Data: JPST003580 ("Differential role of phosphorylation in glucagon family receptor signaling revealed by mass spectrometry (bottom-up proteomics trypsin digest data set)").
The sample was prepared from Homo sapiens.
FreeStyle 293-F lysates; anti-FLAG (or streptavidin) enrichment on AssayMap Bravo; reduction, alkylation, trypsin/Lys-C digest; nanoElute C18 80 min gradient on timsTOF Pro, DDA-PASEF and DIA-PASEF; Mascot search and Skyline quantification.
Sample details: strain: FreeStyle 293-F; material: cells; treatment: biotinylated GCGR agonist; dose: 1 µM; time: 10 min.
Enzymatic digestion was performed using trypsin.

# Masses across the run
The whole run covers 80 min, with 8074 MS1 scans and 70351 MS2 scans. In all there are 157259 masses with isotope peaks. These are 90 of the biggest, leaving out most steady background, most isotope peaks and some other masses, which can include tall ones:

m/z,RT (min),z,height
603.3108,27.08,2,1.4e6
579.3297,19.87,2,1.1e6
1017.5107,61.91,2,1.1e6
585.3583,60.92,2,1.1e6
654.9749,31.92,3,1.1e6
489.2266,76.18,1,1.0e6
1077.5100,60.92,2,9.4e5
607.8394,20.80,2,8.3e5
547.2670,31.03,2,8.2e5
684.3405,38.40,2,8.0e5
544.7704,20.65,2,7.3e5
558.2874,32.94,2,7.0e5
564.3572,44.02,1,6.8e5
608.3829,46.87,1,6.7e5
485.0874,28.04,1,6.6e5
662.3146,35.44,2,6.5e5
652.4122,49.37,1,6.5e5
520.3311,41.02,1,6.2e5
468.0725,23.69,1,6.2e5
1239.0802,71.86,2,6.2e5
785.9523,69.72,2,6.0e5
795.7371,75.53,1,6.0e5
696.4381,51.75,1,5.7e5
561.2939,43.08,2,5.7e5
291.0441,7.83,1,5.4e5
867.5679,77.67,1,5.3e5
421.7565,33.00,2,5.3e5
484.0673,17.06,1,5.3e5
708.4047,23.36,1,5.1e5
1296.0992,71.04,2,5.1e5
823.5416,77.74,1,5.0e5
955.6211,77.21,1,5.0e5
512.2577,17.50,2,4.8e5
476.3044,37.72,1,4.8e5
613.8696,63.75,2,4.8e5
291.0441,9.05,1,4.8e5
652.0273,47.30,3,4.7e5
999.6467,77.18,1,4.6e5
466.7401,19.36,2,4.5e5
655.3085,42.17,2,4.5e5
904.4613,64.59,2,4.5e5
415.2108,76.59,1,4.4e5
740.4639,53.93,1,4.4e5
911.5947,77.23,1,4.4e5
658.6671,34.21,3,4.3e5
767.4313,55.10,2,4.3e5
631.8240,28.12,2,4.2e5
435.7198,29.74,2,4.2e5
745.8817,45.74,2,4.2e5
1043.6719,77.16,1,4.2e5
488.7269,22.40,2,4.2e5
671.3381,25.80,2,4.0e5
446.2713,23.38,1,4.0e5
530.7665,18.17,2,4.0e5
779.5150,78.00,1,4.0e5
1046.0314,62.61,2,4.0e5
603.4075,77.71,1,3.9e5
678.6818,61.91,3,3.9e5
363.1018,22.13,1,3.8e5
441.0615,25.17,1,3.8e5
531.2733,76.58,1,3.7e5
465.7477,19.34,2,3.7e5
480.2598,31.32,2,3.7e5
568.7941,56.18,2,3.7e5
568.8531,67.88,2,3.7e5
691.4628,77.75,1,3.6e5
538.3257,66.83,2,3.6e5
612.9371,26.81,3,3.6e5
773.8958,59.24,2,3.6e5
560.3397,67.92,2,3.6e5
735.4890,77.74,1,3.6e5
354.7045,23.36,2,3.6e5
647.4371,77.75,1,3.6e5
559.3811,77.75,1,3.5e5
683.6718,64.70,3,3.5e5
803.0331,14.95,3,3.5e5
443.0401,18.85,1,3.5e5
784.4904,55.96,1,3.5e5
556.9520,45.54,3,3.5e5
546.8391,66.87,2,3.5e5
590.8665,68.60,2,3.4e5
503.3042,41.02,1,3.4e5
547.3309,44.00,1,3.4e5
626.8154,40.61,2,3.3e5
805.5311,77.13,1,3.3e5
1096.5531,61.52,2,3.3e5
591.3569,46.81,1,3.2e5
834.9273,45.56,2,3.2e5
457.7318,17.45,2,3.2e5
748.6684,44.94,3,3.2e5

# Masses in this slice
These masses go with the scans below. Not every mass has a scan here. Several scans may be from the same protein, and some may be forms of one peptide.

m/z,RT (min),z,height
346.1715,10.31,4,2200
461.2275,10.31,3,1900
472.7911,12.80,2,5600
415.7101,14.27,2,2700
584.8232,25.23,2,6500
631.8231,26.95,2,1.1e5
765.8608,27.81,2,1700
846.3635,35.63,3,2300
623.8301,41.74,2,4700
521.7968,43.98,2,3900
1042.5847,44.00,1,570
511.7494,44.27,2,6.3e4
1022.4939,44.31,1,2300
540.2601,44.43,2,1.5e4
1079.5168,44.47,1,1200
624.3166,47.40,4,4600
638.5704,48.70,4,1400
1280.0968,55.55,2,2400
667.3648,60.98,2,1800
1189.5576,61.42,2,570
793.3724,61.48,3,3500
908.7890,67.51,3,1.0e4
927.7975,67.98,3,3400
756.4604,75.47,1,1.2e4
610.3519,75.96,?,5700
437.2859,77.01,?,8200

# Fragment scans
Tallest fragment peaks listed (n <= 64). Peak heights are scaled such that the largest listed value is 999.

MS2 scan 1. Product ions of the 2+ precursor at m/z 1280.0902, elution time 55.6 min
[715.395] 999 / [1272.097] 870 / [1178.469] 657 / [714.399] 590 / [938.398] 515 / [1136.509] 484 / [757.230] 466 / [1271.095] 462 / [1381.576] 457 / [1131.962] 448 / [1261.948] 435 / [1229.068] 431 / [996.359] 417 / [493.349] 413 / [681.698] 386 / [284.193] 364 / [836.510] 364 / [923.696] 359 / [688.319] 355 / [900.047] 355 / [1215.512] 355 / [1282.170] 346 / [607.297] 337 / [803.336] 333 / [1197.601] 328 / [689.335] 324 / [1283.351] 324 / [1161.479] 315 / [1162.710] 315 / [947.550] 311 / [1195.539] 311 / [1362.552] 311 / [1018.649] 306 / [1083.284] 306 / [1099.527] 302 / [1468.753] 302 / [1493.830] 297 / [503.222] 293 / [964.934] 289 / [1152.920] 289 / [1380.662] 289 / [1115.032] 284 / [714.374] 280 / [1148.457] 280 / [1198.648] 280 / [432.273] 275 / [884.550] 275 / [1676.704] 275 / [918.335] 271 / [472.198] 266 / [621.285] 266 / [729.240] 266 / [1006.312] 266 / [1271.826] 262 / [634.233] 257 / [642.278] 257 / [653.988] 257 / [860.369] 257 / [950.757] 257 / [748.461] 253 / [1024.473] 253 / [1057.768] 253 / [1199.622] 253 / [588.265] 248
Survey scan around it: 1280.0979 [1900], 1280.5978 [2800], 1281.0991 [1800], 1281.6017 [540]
Potential peptides:
- AVSEDVSN[Deamidated]GSSGSPSPGDTLPWNLGK - 80%
- other - 20%
Source protein: Isoform 3 of Plectin (PLEC, Q15149-3) (or a close relative), if the peptide is right
Fragment assignments: 714.399 (y6) | 1271.095 (precursor-18^2) | 688.319 (b7) | 1468.753 (y14) | 860.369 (b9)

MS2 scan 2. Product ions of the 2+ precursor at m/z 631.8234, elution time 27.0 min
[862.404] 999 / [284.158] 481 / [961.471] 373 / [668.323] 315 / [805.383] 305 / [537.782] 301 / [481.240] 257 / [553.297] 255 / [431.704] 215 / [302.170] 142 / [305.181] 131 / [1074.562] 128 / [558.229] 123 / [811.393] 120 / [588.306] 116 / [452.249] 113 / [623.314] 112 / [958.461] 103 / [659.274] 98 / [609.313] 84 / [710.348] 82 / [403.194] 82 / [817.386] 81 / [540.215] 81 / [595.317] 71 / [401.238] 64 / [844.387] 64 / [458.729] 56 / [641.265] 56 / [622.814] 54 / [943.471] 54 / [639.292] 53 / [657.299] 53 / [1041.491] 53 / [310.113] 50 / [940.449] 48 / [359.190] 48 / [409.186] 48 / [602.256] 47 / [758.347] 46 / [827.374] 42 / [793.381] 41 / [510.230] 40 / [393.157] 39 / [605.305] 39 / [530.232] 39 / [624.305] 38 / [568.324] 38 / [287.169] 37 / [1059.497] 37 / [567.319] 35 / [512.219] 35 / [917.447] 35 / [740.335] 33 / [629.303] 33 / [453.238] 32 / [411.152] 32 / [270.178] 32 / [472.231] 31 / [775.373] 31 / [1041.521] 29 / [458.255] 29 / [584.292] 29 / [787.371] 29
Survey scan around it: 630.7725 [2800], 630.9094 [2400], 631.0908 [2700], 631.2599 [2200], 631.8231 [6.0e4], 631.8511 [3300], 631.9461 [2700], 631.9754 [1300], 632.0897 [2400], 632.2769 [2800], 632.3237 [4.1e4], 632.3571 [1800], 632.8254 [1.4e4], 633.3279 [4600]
Potential peptides: unknown

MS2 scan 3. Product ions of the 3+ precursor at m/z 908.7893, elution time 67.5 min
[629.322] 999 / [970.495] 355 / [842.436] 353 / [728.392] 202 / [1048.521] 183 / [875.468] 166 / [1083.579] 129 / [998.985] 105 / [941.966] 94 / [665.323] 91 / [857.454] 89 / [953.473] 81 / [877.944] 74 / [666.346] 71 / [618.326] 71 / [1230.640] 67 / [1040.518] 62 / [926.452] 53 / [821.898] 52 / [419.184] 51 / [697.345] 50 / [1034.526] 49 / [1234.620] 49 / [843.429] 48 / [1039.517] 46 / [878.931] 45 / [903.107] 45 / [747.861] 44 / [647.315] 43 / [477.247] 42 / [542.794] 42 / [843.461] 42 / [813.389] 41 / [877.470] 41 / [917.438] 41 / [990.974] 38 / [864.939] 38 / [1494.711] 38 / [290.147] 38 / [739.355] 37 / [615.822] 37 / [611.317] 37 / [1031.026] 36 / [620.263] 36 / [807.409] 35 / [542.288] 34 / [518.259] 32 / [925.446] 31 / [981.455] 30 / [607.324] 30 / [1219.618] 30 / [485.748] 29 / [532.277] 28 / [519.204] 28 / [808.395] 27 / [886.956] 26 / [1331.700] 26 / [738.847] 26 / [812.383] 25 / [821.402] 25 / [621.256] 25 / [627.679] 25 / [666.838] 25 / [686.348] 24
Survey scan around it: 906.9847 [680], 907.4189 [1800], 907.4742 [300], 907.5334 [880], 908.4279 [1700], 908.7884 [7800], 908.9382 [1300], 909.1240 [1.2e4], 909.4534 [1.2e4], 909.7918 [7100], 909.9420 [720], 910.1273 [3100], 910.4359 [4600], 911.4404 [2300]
Potential peptides:
- EKPYFPIPEEYTFIQNVPLEDR - 99%
Source protein: Heterogeneous nuclear ribonucleoprotein U (HNRNPU, Q00839)
Fragment assignments: 629.322 (y5) | 970.495 (y8) | 842.436 (y7) | 728.392 (y6) | 1048.521 (b17^2) | 875.468 (b7) | 1083.579 (y9) | 998.985 (b16^2) | 941.966 (b15^2) | 665.323 (b5) | 857.454 (b7-18) | 953.473 (y8-17) | 877.944 (b14^2) | 666.346 (y11^2) | 618.326 (internal PYFPI) | 1230.640 (y10) | 419.184 (y3) | 697.345 (b11^2) | 1039.517 (b17-18^2) | 903.107 (precursor-17^3) | 747.861 (b12^2) | 647.315 (b5-18) | 477.247 (y8-17^2) | 542.794 (y9^2 isotope) | 1494.711 (b12) | 290.147 (y2) | 739.355 (b12-17^2) | 615.822 (y10^2) | 611.317 (y5-18) | 542.288 (y9^2) | 518.259 (b4) | 925.446 (y15^2) | 607.324 (y10-17^2) | 485.748 (y8^2) | 532.277 (y4) | 519.204 (internal PEEY) | 1331.700 (y11) | 738.847 (b12-18^2) | 812.383 (b13-18^2) | 821.402 (b13^2)

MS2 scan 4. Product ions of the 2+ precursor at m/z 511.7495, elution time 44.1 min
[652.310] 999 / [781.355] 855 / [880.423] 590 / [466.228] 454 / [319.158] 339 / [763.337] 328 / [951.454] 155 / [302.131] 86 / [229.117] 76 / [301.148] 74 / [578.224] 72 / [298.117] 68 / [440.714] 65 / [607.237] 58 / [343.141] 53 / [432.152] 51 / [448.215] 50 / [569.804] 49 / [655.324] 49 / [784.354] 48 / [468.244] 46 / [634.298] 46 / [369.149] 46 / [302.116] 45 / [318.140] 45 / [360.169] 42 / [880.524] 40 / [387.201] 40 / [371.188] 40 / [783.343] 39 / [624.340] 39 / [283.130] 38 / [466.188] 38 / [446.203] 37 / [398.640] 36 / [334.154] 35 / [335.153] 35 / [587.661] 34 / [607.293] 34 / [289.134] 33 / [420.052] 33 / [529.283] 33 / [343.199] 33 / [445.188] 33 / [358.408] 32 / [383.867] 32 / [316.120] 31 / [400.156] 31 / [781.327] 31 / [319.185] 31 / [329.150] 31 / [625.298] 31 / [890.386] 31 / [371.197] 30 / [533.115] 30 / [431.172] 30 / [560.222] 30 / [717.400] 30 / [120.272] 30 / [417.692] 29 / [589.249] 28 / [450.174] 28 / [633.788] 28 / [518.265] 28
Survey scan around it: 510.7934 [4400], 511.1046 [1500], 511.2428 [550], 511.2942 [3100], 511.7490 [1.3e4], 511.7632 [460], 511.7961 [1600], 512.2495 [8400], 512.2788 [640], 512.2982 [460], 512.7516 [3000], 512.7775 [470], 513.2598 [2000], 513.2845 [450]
Potential peptides:
- AAVEWFDGK - 99%
Source protein: RNA-binding protein EWS (EWSR1, Q01844)
Fragment assignments: 652.310 (y5) | 781.355 (y6) | 880.423 (y7) | 466.228 (y4) | 319.158 (y3) | 763.337 (y6-18) | 951.454 (y8) | 302.131 (y3-17) | 229.117 (internal VE) | 301.148 (y3-18) | 578.224 (internal EWFD) | 440.714 (y7^2) | 448.215 (y4-18) | 634.298 (y5-18) | 318.140 (y5-17^2) | 334.154 (internal WF) | 343.199 (a4) | 371.197 (b4)

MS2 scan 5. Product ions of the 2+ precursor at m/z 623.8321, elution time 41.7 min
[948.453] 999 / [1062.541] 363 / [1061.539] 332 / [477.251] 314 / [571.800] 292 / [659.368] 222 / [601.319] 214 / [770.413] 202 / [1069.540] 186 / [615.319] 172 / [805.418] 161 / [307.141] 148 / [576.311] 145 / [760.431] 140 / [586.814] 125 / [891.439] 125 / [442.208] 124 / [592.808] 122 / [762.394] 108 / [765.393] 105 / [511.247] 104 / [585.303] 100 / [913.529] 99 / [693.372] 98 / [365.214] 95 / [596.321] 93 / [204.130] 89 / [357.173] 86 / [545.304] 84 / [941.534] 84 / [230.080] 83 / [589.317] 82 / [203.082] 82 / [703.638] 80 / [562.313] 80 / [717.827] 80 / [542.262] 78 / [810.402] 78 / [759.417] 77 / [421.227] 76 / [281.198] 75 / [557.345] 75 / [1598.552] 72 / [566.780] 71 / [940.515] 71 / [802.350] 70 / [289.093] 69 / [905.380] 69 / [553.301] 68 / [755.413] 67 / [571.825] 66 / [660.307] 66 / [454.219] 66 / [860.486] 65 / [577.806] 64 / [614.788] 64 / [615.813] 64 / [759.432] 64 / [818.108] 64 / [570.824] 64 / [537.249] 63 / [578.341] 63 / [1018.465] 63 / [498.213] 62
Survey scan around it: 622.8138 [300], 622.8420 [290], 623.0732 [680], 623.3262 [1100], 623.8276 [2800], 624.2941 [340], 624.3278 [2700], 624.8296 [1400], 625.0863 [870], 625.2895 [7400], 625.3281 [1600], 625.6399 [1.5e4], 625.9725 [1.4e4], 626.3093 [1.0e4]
Potential peptides:
- [Carbamidomethyl]-KLGEWVGLC[Carbamidomethyl]K - 85%
- other - 15%
Source protein: Small ribosomal subunit protein eS12 (RPS12, P25398)
Fragment assignments: 948.453 (y8) | 1062.541 (y9 isotope) | 1061.539 (y9) | 477.251 (y4) | 770.413 (b6) | 615.319 (precursor-17^2) | 307.141 (y2) | 576.311 (y5) | 891.439 (y7) | 762.394 (y6) | 542.262 (b9-17^2) | 810.402 (b7-17) | 281.198 (b2-18) | 940.515 (b8)

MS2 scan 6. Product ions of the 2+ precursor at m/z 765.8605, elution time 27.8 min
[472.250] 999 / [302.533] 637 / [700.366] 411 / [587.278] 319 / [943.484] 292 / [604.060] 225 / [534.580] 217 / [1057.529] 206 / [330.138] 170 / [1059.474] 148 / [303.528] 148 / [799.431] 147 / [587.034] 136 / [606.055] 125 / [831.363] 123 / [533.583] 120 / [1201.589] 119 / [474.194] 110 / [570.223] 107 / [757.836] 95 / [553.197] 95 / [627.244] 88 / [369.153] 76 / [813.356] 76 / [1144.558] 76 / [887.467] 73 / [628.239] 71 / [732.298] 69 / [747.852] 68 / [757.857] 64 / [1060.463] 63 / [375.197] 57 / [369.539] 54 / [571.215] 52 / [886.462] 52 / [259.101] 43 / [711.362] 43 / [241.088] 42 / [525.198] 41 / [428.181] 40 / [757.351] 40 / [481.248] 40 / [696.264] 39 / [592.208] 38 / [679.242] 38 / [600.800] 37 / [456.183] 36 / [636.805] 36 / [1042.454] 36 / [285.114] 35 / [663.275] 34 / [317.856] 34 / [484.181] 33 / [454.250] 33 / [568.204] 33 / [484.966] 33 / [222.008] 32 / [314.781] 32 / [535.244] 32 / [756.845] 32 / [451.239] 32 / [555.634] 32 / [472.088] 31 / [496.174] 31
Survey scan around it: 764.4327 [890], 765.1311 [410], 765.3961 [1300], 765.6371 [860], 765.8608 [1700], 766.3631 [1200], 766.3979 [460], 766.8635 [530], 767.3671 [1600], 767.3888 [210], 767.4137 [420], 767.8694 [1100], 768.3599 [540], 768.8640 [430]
Potential peptides:
- SGGGAGSNGSVLDPAER - 99%
Source protein: Isoform 3 of Plectin (PLEC, Q15149-3) (or a close relative)
Fragment assignments: 472.250 (y4) | 700.366 (y6) | 587.278 (y5) | 943.484 (y9) | 1057.529 (y10) | 330.138 (b5) | 1059.474 (b13) | 799.431 (y7) | 831.363 (b11) | 1201.589 (y12) | 474.194 (b7) | 570.223 (b8-18) | 627.244 (b9-18) | 369.153 (b6-18) | 813.356 (b11-18) | 1144.558 (y11) | 628.239 (b9-17) | 732.298 (b10) | 757.857 (precursor-17^2 isotope) | 375.197 (y3) | 571.215 (b8-17) | 886.462 (y8) | 259.101 (b4) | 757.351 (precursor-17^2) | 456.183 (b7-18) | 636.805 (y13^2) | 1042.454 (b13-17) | 454.250 (y4-18) | 756.845 (precursor-18^2)

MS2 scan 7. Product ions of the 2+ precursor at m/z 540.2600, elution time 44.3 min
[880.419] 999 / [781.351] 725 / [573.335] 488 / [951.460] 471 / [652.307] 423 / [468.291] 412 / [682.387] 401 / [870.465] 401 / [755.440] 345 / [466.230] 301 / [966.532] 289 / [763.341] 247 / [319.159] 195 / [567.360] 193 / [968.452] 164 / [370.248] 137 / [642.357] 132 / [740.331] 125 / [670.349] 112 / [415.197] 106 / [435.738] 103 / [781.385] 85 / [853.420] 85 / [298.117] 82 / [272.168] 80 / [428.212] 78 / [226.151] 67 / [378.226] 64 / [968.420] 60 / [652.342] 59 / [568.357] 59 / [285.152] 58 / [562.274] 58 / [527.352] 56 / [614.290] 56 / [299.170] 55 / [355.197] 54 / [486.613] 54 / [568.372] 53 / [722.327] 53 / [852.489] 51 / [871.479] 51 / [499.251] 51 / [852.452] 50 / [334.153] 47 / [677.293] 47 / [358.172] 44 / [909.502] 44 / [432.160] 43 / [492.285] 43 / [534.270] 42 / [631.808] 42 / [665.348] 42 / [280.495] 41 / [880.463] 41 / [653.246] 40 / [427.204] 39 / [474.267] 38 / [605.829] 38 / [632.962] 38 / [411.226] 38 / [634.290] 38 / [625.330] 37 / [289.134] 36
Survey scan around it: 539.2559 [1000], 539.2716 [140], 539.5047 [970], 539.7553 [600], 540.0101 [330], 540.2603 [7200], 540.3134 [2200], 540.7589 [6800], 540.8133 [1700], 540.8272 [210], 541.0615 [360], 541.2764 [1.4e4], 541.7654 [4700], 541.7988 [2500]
Against scan 4, this peptide measures about 57.02 Da heavier. Shared peaks include that scan's y3, y4, y5, y6, y7 and y8. Shifted by that mass: scan 4's b4 to 428.212.
Potential peptides:
- [Carbamidomethyl]-AAVEWFDGK - 85%
- other - 15%
Source protein: RNA-binding protein EWS (EWSR1, Q01844)
Fragment assignments: 880.419 (y7) | 781.351 (y6) | 951.460 (y8) | 652.307 (y5) | 466.230 (y4) | 763.341 (y6-18) | 319.159 (y3) | 415.197 (internal VEW) | 428.212 (b4) | 614.290 (b5) | 299.170 (b3) | 634.290 (y5-18)

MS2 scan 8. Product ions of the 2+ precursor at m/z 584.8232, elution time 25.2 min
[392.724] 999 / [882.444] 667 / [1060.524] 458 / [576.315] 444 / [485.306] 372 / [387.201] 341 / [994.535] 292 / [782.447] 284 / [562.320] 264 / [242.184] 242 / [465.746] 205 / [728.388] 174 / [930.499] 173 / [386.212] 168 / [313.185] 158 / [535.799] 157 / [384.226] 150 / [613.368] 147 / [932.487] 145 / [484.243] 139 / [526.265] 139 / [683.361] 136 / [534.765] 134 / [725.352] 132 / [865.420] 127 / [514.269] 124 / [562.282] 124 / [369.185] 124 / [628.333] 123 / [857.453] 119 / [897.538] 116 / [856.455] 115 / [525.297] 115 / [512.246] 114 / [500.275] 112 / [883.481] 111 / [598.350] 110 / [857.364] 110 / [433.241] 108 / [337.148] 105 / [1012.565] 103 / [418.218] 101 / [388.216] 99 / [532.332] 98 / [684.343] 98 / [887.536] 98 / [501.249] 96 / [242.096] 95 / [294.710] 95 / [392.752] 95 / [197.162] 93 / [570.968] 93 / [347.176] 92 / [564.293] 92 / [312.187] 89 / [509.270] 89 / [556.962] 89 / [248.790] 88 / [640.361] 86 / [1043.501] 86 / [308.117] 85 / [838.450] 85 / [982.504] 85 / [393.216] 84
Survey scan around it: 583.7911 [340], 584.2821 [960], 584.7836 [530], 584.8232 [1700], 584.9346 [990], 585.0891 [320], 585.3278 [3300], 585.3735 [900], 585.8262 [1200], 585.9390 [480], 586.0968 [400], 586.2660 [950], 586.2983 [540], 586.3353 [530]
Potential peptides: no reliable match

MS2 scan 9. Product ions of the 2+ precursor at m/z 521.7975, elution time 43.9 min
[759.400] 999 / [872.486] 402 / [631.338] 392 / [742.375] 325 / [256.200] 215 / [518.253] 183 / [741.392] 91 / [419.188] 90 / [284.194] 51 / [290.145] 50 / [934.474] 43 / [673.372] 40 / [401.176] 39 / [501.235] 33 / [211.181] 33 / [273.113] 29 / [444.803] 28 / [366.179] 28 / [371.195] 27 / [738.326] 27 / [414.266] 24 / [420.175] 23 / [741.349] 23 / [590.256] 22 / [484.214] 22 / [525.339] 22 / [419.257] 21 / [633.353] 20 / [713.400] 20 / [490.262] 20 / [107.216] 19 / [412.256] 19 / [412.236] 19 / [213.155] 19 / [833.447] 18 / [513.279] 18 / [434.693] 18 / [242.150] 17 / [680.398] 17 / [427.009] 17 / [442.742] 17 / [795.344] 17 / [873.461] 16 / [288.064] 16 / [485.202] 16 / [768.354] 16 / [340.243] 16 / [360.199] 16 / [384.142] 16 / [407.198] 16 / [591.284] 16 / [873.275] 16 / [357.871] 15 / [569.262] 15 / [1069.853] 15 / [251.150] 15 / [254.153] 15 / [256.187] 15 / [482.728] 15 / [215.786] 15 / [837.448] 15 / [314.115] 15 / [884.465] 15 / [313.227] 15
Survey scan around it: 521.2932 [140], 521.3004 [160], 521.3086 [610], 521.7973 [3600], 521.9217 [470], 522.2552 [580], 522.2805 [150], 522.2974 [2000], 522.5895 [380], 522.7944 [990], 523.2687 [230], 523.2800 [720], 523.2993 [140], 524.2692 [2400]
Potential peptides:
- [Carbamidomethyl]-LLQLVEDR - 85%
- other - 15%
Source protein: Probable ATP-dependent RNA helicase DDX5 (DDX5, P17844)
Fragment assignments: 759.400 (y6) | 872.486 (y7) | 631.338 (y5) | 742.375 (y6-17) | 256.200 (a2) | 518.253 (y4) | 741.392 (y6-18) | 419.188 (y3) | 284.194 (b2) | 290.145 (y2) | 401.176 (y3-18) | 501.235 (y4-17) | 371.195 (y6-18^2) | 525.339 (b4) | 412.256 (b3) | 513.279 (precursor-17^2) | 242.150 (internal LQ)

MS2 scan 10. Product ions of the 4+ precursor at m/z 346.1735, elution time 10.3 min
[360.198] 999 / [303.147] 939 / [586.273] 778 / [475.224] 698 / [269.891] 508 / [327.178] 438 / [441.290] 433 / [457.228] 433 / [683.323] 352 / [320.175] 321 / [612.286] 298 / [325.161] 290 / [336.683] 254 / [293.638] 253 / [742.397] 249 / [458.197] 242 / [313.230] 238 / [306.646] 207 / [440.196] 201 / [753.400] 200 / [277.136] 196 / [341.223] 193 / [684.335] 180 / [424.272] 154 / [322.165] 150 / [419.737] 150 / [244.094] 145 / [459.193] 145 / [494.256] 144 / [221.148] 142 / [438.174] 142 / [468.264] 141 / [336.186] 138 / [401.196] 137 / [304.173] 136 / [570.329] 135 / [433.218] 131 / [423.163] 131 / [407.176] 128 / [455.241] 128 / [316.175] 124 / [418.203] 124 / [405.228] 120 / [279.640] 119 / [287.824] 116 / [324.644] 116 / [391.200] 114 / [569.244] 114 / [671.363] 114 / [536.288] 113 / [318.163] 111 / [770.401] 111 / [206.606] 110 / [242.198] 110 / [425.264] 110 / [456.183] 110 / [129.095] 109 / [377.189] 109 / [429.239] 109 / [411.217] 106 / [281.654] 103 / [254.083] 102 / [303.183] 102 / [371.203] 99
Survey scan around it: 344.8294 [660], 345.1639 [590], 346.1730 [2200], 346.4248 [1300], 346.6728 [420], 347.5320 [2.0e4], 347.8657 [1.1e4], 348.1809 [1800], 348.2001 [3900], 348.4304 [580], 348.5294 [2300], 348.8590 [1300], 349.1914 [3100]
Potential peptides:
- YRHEIAHDGQR - 99%
Source protein: Kelch domain-containing protein 10 (KLHDC10, Q6PID8)
Fragment assignments: 360.198 (y3) | 303.147 (b2-17) | 586.273 (b4) | 475.224 (y4) | 457.228 (b3) | 683.323 (y6) | 320.175 (b2) | 612.286 (y5) | 293.638 (b4^2) | 742.397 (a6) | 458.197 (y4-17) | 306.646 (y5^2) | 440.196 (b3-17) | 438.174 (internal HDGQ) | 569.244 (b4-17) | 770.401 (b6) | 377.189 (b6-17^2) | 429.239 (a3) | 303.183 (y2)

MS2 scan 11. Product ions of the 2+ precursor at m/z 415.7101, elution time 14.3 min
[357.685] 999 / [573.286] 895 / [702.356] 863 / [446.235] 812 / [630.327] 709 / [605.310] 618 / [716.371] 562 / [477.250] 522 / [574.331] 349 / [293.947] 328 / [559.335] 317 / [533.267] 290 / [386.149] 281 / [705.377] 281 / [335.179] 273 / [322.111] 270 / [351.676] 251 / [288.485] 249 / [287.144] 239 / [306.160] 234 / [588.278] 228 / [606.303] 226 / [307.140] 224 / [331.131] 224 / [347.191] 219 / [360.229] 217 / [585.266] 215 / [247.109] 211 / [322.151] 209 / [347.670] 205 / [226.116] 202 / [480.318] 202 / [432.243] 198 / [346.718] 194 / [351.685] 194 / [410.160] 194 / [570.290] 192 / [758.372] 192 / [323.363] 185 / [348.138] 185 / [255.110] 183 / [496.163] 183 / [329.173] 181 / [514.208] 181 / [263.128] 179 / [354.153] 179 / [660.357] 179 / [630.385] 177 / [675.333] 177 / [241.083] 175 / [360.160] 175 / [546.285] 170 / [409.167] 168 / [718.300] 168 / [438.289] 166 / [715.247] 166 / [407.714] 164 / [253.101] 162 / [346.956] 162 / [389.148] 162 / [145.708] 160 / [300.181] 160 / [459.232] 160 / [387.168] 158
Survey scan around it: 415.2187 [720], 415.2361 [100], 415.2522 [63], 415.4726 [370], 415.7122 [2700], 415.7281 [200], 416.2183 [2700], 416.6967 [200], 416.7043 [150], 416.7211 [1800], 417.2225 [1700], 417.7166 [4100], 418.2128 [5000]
Potential peptides:
- [Carbamidomethyl]-APQC[Carbamidomethyl]LGK - 75%
- other - 25%
Source protein: Heterogeneous nuclear ribonucleoprotein U (HNRNPU, Q00839), if the peptide is right
Fragment assignments: 702.356 (y6) | 605.310 (y5) | 477.250 (y4) | 588.278 (y5-17) | 226.116 (b2) | 351.685 (y6^2) | 514.208 (b4)

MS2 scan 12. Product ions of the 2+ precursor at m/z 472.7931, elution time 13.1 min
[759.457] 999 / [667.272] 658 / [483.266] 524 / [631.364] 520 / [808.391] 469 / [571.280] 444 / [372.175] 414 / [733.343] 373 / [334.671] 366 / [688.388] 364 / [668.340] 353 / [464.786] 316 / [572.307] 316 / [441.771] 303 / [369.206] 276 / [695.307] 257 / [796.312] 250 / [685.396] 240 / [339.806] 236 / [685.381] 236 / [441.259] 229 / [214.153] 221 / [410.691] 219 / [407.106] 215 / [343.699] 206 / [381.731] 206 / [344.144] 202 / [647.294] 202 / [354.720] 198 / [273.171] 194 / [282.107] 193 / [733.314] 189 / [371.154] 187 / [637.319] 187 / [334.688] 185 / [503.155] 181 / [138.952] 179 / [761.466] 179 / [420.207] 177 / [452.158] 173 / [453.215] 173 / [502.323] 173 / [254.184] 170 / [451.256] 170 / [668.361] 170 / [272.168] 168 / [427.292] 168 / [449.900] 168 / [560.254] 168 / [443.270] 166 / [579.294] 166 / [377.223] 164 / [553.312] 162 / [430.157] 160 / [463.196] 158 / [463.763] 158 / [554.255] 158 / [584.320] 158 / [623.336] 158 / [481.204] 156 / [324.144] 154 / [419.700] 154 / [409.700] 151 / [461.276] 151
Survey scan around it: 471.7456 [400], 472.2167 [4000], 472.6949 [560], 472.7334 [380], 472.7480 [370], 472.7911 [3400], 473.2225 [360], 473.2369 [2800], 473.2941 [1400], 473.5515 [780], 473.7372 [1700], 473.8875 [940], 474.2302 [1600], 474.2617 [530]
Potential peptides:
- [Carbamidomethyl]-KKEEIIK - 35%
- [Carbamidomethyl]-KKEELLK - 20%
- [Carbamidomethyl]-KKEEILK - 20%
- K[Carbamidomethyl]KEELLK - 15%
Source protein: Inositol 1,4,5-trisphosphate-gated calcium channel ITPR3 (ITPR3, Q14573) (or a close relative)
Fragment assignments for the first candidate: 759.457 (y6) | 631.364 (y5) | 572.307 (b4) | 685.381 (b5) | 334.688 (b5-17^2) | 502.323 (y4) | 668.361 (b5-17) | 443.270 (b3)

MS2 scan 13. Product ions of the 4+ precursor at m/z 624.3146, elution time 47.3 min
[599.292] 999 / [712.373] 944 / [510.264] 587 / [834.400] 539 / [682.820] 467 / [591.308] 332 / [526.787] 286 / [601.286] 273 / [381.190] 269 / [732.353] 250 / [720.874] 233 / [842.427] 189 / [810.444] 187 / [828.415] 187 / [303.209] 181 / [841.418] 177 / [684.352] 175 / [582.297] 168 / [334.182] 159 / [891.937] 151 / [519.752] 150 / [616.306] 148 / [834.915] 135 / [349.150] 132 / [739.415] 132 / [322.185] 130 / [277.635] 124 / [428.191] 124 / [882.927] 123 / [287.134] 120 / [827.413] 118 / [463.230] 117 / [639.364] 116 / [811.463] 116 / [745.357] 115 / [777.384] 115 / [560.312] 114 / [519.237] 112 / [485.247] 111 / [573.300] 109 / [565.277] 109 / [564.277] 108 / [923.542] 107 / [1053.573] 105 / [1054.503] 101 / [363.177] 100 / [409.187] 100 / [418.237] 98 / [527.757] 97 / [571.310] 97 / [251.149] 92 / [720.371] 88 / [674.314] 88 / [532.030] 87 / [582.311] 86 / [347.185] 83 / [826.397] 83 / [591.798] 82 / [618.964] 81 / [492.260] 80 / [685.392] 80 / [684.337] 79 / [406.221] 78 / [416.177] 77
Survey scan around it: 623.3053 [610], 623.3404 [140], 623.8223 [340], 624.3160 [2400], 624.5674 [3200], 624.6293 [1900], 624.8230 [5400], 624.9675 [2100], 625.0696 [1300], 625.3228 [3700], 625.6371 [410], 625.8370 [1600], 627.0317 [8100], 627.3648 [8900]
Potential peptides:
- IHAYNLETNAWEEIATKPHEK - 99%
Source protein: Kelch domain-containing protein 10 (KLHDC10, Q6PID8)
Fragment assignments: 599.292 (b5) | 712.373 (b6) | 510.264 (y4) | 834.400 (b14-17^2) | 591.308 (y10^2) | 526.787 (y9^2) | 842.427 (b7 isotope) | 810.444 (y7) | 841.418 (b7) | 684.352 (y11^2) | 891.937 (y15^2) | 519.752 (b9-18^2) | 349.150 (internal AYN) | 739.415 (y6) | 322.185 (b3) | 882.927 (y15-18^2) | 287.134 (internal TNA) | 827.413 (y14^2) | 463.230 (b8-17^2) | 485.247 (b4) | 564.277 (b10^2) | 923.542 (y8) | 251.149 (b2) | 582.311 (y10-18^2) | 492.260 (y4-18) | 416.177 (internal ETNA)

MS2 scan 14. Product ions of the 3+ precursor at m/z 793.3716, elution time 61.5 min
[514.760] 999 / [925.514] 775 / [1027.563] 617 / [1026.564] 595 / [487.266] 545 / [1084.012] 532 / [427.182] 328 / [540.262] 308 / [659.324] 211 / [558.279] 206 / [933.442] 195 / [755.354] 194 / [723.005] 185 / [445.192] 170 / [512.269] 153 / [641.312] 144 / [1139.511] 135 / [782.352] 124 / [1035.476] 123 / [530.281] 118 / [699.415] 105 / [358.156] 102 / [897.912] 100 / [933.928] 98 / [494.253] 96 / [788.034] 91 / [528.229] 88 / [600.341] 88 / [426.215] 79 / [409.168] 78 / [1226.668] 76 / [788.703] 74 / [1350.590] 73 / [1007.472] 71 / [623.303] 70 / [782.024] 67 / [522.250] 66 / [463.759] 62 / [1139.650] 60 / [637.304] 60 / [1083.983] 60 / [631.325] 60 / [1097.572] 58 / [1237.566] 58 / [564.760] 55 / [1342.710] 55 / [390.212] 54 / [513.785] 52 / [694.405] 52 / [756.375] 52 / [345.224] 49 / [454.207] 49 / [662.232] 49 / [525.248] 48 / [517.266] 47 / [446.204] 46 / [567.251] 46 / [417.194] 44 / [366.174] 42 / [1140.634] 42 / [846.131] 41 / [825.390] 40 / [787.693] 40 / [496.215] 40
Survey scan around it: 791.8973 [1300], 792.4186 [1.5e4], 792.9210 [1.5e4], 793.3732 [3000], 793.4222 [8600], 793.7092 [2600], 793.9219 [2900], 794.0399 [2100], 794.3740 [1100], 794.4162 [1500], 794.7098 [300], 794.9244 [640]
Potential peptides:
- NPPGFAFVEFEDPRDAEDAVR - 90%
Source protein: Serine/arginine-rich splicing factor 7 (SRSF7, Q16629)
Fragment assignments: 514.760 (y9^2) | 1084.012 (y19^2) | 933.442 (y16^2) | 755.354 (y20^3) | 723.005 (y19^3) | 1035.476 (y18^2) | 897.912 (y15^2) | 788.034 (precursor-17^3 isotope) | 1350.590 (b12) | 345.224 (y3) | 567.251 (b6-17) | 366.174 (b4) | 787.693 (precursor-17^3) | 496.215 (b5-17)
Likely co-fragmented peptide: ELDSITPEVLPGWK [z=2] - 390.212 (y3) | 445.192 (b4) | 487.266 (y4) | 558.279 (b5) | 659.324 (b6) | 699.415 (y6) | 756.375 (b7) | 925.514 (y8) | 1026.564 (y9) | 1097.572 (b10) | 1226.668 (y11)

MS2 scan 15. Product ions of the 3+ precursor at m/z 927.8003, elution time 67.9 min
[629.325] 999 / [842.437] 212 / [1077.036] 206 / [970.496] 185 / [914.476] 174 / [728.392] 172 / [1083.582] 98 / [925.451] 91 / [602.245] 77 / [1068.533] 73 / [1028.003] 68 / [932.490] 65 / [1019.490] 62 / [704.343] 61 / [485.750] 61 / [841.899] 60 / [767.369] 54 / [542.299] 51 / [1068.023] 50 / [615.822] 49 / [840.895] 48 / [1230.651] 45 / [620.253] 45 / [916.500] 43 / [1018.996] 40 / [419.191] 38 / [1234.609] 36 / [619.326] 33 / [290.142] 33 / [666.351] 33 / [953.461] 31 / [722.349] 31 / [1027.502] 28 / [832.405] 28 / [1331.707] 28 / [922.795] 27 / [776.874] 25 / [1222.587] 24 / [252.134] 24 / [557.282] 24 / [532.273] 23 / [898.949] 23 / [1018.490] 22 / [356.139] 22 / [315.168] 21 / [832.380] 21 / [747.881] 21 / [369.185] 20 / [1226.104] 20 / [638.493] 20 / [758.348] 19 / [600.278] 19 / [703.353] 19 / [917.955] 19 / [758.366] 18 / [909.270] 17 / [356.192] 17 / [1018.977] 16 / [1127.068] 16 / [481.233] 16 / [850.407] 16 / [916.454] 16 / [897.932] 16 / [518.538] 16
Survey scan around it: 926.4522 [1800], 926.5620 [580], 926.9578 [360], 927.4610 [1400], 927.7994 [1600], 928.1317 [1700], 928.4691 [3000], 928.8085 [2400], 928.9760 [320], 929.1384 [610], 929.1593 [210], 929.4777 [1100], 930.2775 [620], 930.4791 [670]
Against scan 3, the neutral mass is about 57.03 Da heavier. Recurring here: scan 3's y8^2, y9, y9^2, y10, y10^2, y11, y11^2 and y15^2. Shifted by that mass, divided by the ion's charge: that scan's b5 to 722.349, b7 to 932.490, b16^2 to 1027.502, b17^2 to 1077.036.
Potential peptides:
- [Carbamidomethyl]-EKPYFPIPEEYTFIQNVPLEDR - 60%
- E[Carbamidomethyl]KPYFPIPEEYTFIQNVPLEDR - 5%
- other - 35%
Too few site-determining ions to place the modification firmly.
Source protein: Heterogeneous nuclear ribonucleoprotein U (HNRNPU, Q00839), if the peptide is right
Fragment assignments for the first candidate: 629.325 (y5) | 842.437 (y7) | 1077.036 (b17^2) | 970.496 (y8) | 914.476 (b7-18) | 728.392 (y6) | 1083.582 (y9) | 925.451 (y15^2) | 1068.533 (b17-17^2) | 1028.003 (b16^2 isotope) | 932.490 (b7) | 1019.490 (b16-18^2 2nd isotope) | 704.343 (b5-18) | 485.750 (y8^2) | 767.369 (b12-18^2) | 542.299 (y9^2) | 1068.023 (b17-18^2) | 615.822 (y10^2) | 840.895 (b13-18^2) | 1230.651 (y10) | 620.253 (internal PEEYT) | 1018.996 (b16-18^2 isotope) | 419.191 (y3) | 290.142 (y2) | 666.351 (y11^2) | 953.461 (y8-17) | 722.349 (b5) | 1027.502 (b16^2) | 1331.707 (y11) | 557.282 (b4-18) | 532.273 (y4) | 1018.490 (b16-18^2) | 315.168 (b2) | 747.881 (y12^2) | 356.192 (y6-17^2) | 1018.977 (b16-17^2) | 916.454 (y15-18^2) | 897.932 (b14-17^2)

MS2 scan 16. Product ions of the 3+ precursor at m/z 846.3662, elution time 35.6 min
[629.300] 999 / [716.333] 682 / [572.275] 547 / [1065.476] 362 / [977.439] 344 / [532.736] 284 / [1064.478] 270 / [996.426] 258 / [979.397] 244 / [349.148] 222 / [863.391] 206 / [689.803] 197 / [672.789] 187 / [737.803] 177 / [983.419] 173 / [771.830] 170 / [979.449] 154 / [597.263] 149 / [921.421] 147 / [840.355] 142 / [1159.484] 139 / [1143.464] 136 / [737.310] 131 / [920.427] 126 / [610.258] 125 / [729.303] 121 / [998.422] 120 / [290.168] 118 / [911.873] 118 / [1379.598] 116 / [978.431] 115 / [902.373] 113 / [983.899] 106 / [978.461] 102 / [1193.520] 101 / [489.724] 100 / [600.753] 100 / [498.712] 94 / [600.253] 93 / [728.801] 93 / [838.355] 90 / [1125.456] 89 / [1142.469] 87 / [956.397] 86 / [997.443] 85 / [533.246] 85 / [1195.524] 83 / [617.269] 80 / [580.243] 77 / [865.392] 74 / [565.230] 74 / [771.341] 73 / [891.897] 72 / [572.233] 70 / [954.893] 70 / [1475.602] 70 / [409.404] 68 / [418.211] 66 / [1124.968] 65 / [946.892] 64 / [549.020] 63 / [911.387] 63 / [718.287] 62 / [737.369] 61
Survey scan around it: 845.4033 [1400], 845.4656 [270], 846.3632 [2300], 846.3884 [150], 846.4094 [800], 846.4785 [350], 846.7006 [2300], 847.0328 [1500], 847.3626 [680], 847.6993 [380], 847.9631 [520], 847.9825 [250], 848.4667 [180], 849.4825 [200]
Potential peptides:
- QDH[Carbamidomethyl]PSSMGVYGQESGGFSGPGENR - 35%
- QDHPSSM[Carbamidomethyl]GVYGQESGGFSGPGENR - 15%
- [Carbamidomethyl]-QDHPSSMGVYGQESGGFSGPGENR - 15%
- QD[Carbamidomethyl]HPSSMGVYGQESGGFSGPGENR - 5%
- other - 30%
Too few site-determining ions to place the modification firmly.
Source protein: RNA-binding protein EWS (EWSR1, Q01844), if the peptide is right
Fragment assignments for the first candidate: 629.300 (y6) | 716.333 (y7) | 572.275 (y5) | 977.439 (y10) | 532.736 (y11^2) | 1064.478 (y11) | 996.426 (b9) | 979.397 (b9-17) | 863.391 (y8) | 689.803 (y14^2) | 672.789 (b12^2) | 983.419 (b19^2) | 771.830 (b14-18^2) | 597.263 (y12^2) | 840.355 (precursor-18^3) | 1159.484 (b10) | 737.310 (b13^2) | 920.427 (y9) | 729.303 (b13-17^2 isotope) | 902.373 (b17-18^2) | 1193.520 (y12) | 600.753 (b11-17^2 isotope) | 498.712 (b9^2) | 600.253 (b11-17^2) | 728.801 (b13-17^2) | 1142.469 (b10-17) | 580.243 (b10^2) | 771.341 (y15^2) | 954.893 (b18^2) | 418.211 (y3) | 1124.968 (b22^2) | 911.387 (b17^2)

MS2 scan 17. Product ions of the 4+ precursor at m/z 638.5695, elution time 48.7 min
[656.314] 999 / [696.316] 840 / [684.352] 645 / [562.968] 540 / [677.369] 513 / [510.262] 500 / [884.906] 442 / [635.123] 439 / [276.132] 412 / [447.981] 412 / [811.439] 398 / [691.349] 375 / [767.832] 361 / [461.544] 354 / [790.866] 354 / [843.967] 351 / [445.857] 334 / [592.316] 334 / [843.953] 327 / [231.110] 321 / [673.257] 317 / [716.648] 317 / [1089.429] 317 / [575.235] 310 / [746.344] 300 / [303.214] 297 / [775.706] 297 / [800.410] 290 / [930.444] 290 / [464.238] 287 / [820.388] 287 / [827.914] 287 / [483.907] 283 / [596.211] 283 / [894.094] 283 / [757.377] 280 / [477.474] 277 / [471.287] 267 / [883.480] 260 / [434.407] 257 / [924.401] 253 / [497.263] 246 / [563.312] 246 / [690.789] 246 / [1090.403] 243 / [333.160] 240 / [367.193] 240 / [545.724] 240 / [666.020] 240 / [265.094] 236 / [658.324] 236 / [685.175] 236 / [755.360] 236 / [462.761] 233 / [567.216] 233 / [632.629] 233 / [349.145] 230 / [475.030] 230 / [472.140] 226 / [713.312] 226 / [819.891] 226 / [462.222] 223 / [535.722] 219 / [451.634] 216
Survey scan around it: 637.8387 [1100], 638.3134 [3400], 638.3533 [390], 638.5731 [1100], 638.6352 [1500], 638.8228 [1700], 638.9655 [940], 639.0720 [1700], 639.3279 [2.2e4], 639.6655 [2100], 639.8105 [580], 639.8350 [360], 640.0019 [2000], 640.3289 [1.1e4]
Potential peptides:
- [Carbamidomethyl]-IHAYNLETNAWEEIATKPHEK - 35%
- other - 65%
Source protein: Kelch domain-containing protein 10 (KLHDC10, Q6PID8), if the peptide is right
Fragment assignments: 656.314 (b5) | 684.352 (y11^2) | 510.262 (y4)

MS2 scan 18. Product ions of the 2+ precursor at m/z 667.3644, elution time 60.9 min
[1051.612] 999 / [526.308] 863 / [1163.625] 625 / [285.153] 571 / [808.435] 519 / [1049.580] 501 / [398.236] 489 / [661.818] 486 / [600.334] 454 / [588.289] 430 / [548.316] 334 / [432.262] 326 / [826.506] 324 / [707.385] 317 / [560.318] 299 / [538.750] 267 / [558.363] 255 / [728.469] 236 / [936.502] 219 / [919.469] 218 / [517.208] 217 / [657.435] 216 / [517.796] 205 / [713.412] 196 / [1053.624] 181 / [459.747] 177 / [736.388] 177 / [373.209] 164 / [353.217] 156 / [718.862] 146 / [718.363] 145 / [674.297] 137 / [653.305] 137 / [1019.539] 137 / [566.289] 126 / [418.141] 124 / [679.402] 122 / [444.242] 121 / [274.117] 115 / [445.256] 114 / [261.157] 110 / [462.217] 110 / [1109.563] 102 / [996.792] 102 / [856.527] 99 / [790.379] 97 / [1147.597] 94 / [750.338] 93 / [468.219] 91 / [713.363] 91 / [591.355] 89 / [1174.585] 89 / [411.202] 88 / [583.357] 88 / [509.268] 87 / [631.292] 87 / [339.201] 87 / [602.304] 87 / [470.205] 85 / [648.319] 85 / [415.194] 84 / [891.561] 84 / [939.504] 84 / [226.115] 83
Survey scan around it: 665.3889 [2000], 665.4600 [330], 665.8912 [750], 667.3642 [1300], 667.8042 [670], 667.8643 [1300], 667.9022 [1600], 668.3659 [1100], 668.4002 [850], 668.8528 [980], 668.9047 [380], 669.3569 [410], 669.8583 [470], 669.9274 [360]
Potential peptides:
- [Carbamidomethyl]-LNLQTFQWVK - 90%
Source protein: Kelch domain-containing protein 10 (KLHDC10, Q6PID8)
Fragment assignments: 526.308 (b4) | 1163.625 (y9) | 285.153 (b2) | 808.435 (y6) | 1049.580 (y8) | 398.236 (b3) | 432.262 (y3) | 707.385 (y5) | 560.318 (y4) | 936.502 (y7) | 919.469 (y7-17) | 459.747 (y7-18^2) | 462.217 (internal FQW) | 509.268 (b4-17)

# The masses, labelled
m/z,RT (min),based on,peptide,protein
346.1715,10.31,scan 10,YRHEIAHDGQR,KLHDC10
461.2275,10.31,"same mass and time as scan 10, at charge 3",YRHEIAHDGQR,KLHDC10
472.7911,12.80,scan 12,[Carbamidomethyl]-KKEEIIK (site uncertain),ITPR3 (or a close relative)
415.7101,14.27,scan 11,[Carbamidomethyl]-APQC[Carbamidomethyl]LGK (uncertain),"HNRNPU, if the peptide is right"
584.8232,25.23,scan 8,unknown,-
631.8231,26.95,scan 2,unknown,-
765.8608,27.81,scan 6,SGGGAGSNGSVLDPAER,PLEC (or a close relative)
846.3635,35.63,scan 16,QDH[Carbamidomethyl]PSSMGVYGQESGGFSGPGENR (only a guess),"EWSR1, if the peptide is right"
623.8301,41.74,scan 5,[Carbamidomethyl]-KLGEWVGLC[Carbamidomethyl]K,RPS12
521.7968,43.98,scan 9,[Carbamidomethyl]-LLQLVEDR,DDX5
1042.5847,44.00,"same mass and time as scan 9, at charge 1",[Carbamidomethyl]-LLQLVEDR,DDX5
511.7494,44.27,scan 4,AAVEWFDGK,EWSR1
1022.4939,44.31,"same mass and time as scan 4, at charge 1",AAVEWFDGK,EWSR1
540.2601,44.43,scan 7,[Carbamidomethyl]-AAVEWFDGK,EWSR1
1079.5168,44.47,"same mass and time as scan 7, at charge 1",[Carbamidomethyl]-AAVEWFDGK,EWSR1
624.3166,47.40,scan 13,IHAYNLETNAWEEIATKPHEK,KLHDC10
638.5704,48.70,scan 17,[Carbamidomethyl]-IHAYNLETNAWEEIATKPHEK (only a guess),"KLHDC10, if the peptide is right"
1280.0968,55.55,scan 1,AVSEDVSN[Deamidated]GSSGSPSPGDTLPWNLGK (uncertain),"PLEC (or a close relative), if the peptide is right"
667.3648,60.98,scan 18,[Carbamidomethyl]-LNLQTFQWVK,KLHDC10
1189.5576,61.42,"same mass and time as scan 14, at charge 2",NPPGFAFVEFEDPRDAEDAVR,SRSF7
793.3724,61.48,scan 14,NPPGFAFVEFEDPRDAEDAVR,SRSF7
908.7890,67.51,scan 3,EKPYFPIPEEYTFIQNVPLEDR,HNRNPU
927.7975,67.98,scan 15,[Carbamidomethyl]-EKPYFPIPEEYTFIQNVPLEDR (uncertain),"HNRNPU, if the peptide is right"
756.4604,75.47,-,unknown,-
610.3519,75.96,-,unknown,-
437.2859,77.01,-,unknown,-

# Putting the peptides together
- Scans 10, 13 and 18: 3 peptides of Kelch domain-containing protein 10 (KLHDC10, Q6PID8). These scans cover residues 261-271, 289-309 and 346-355 of its 442 residues. Scan 17 may belong here too.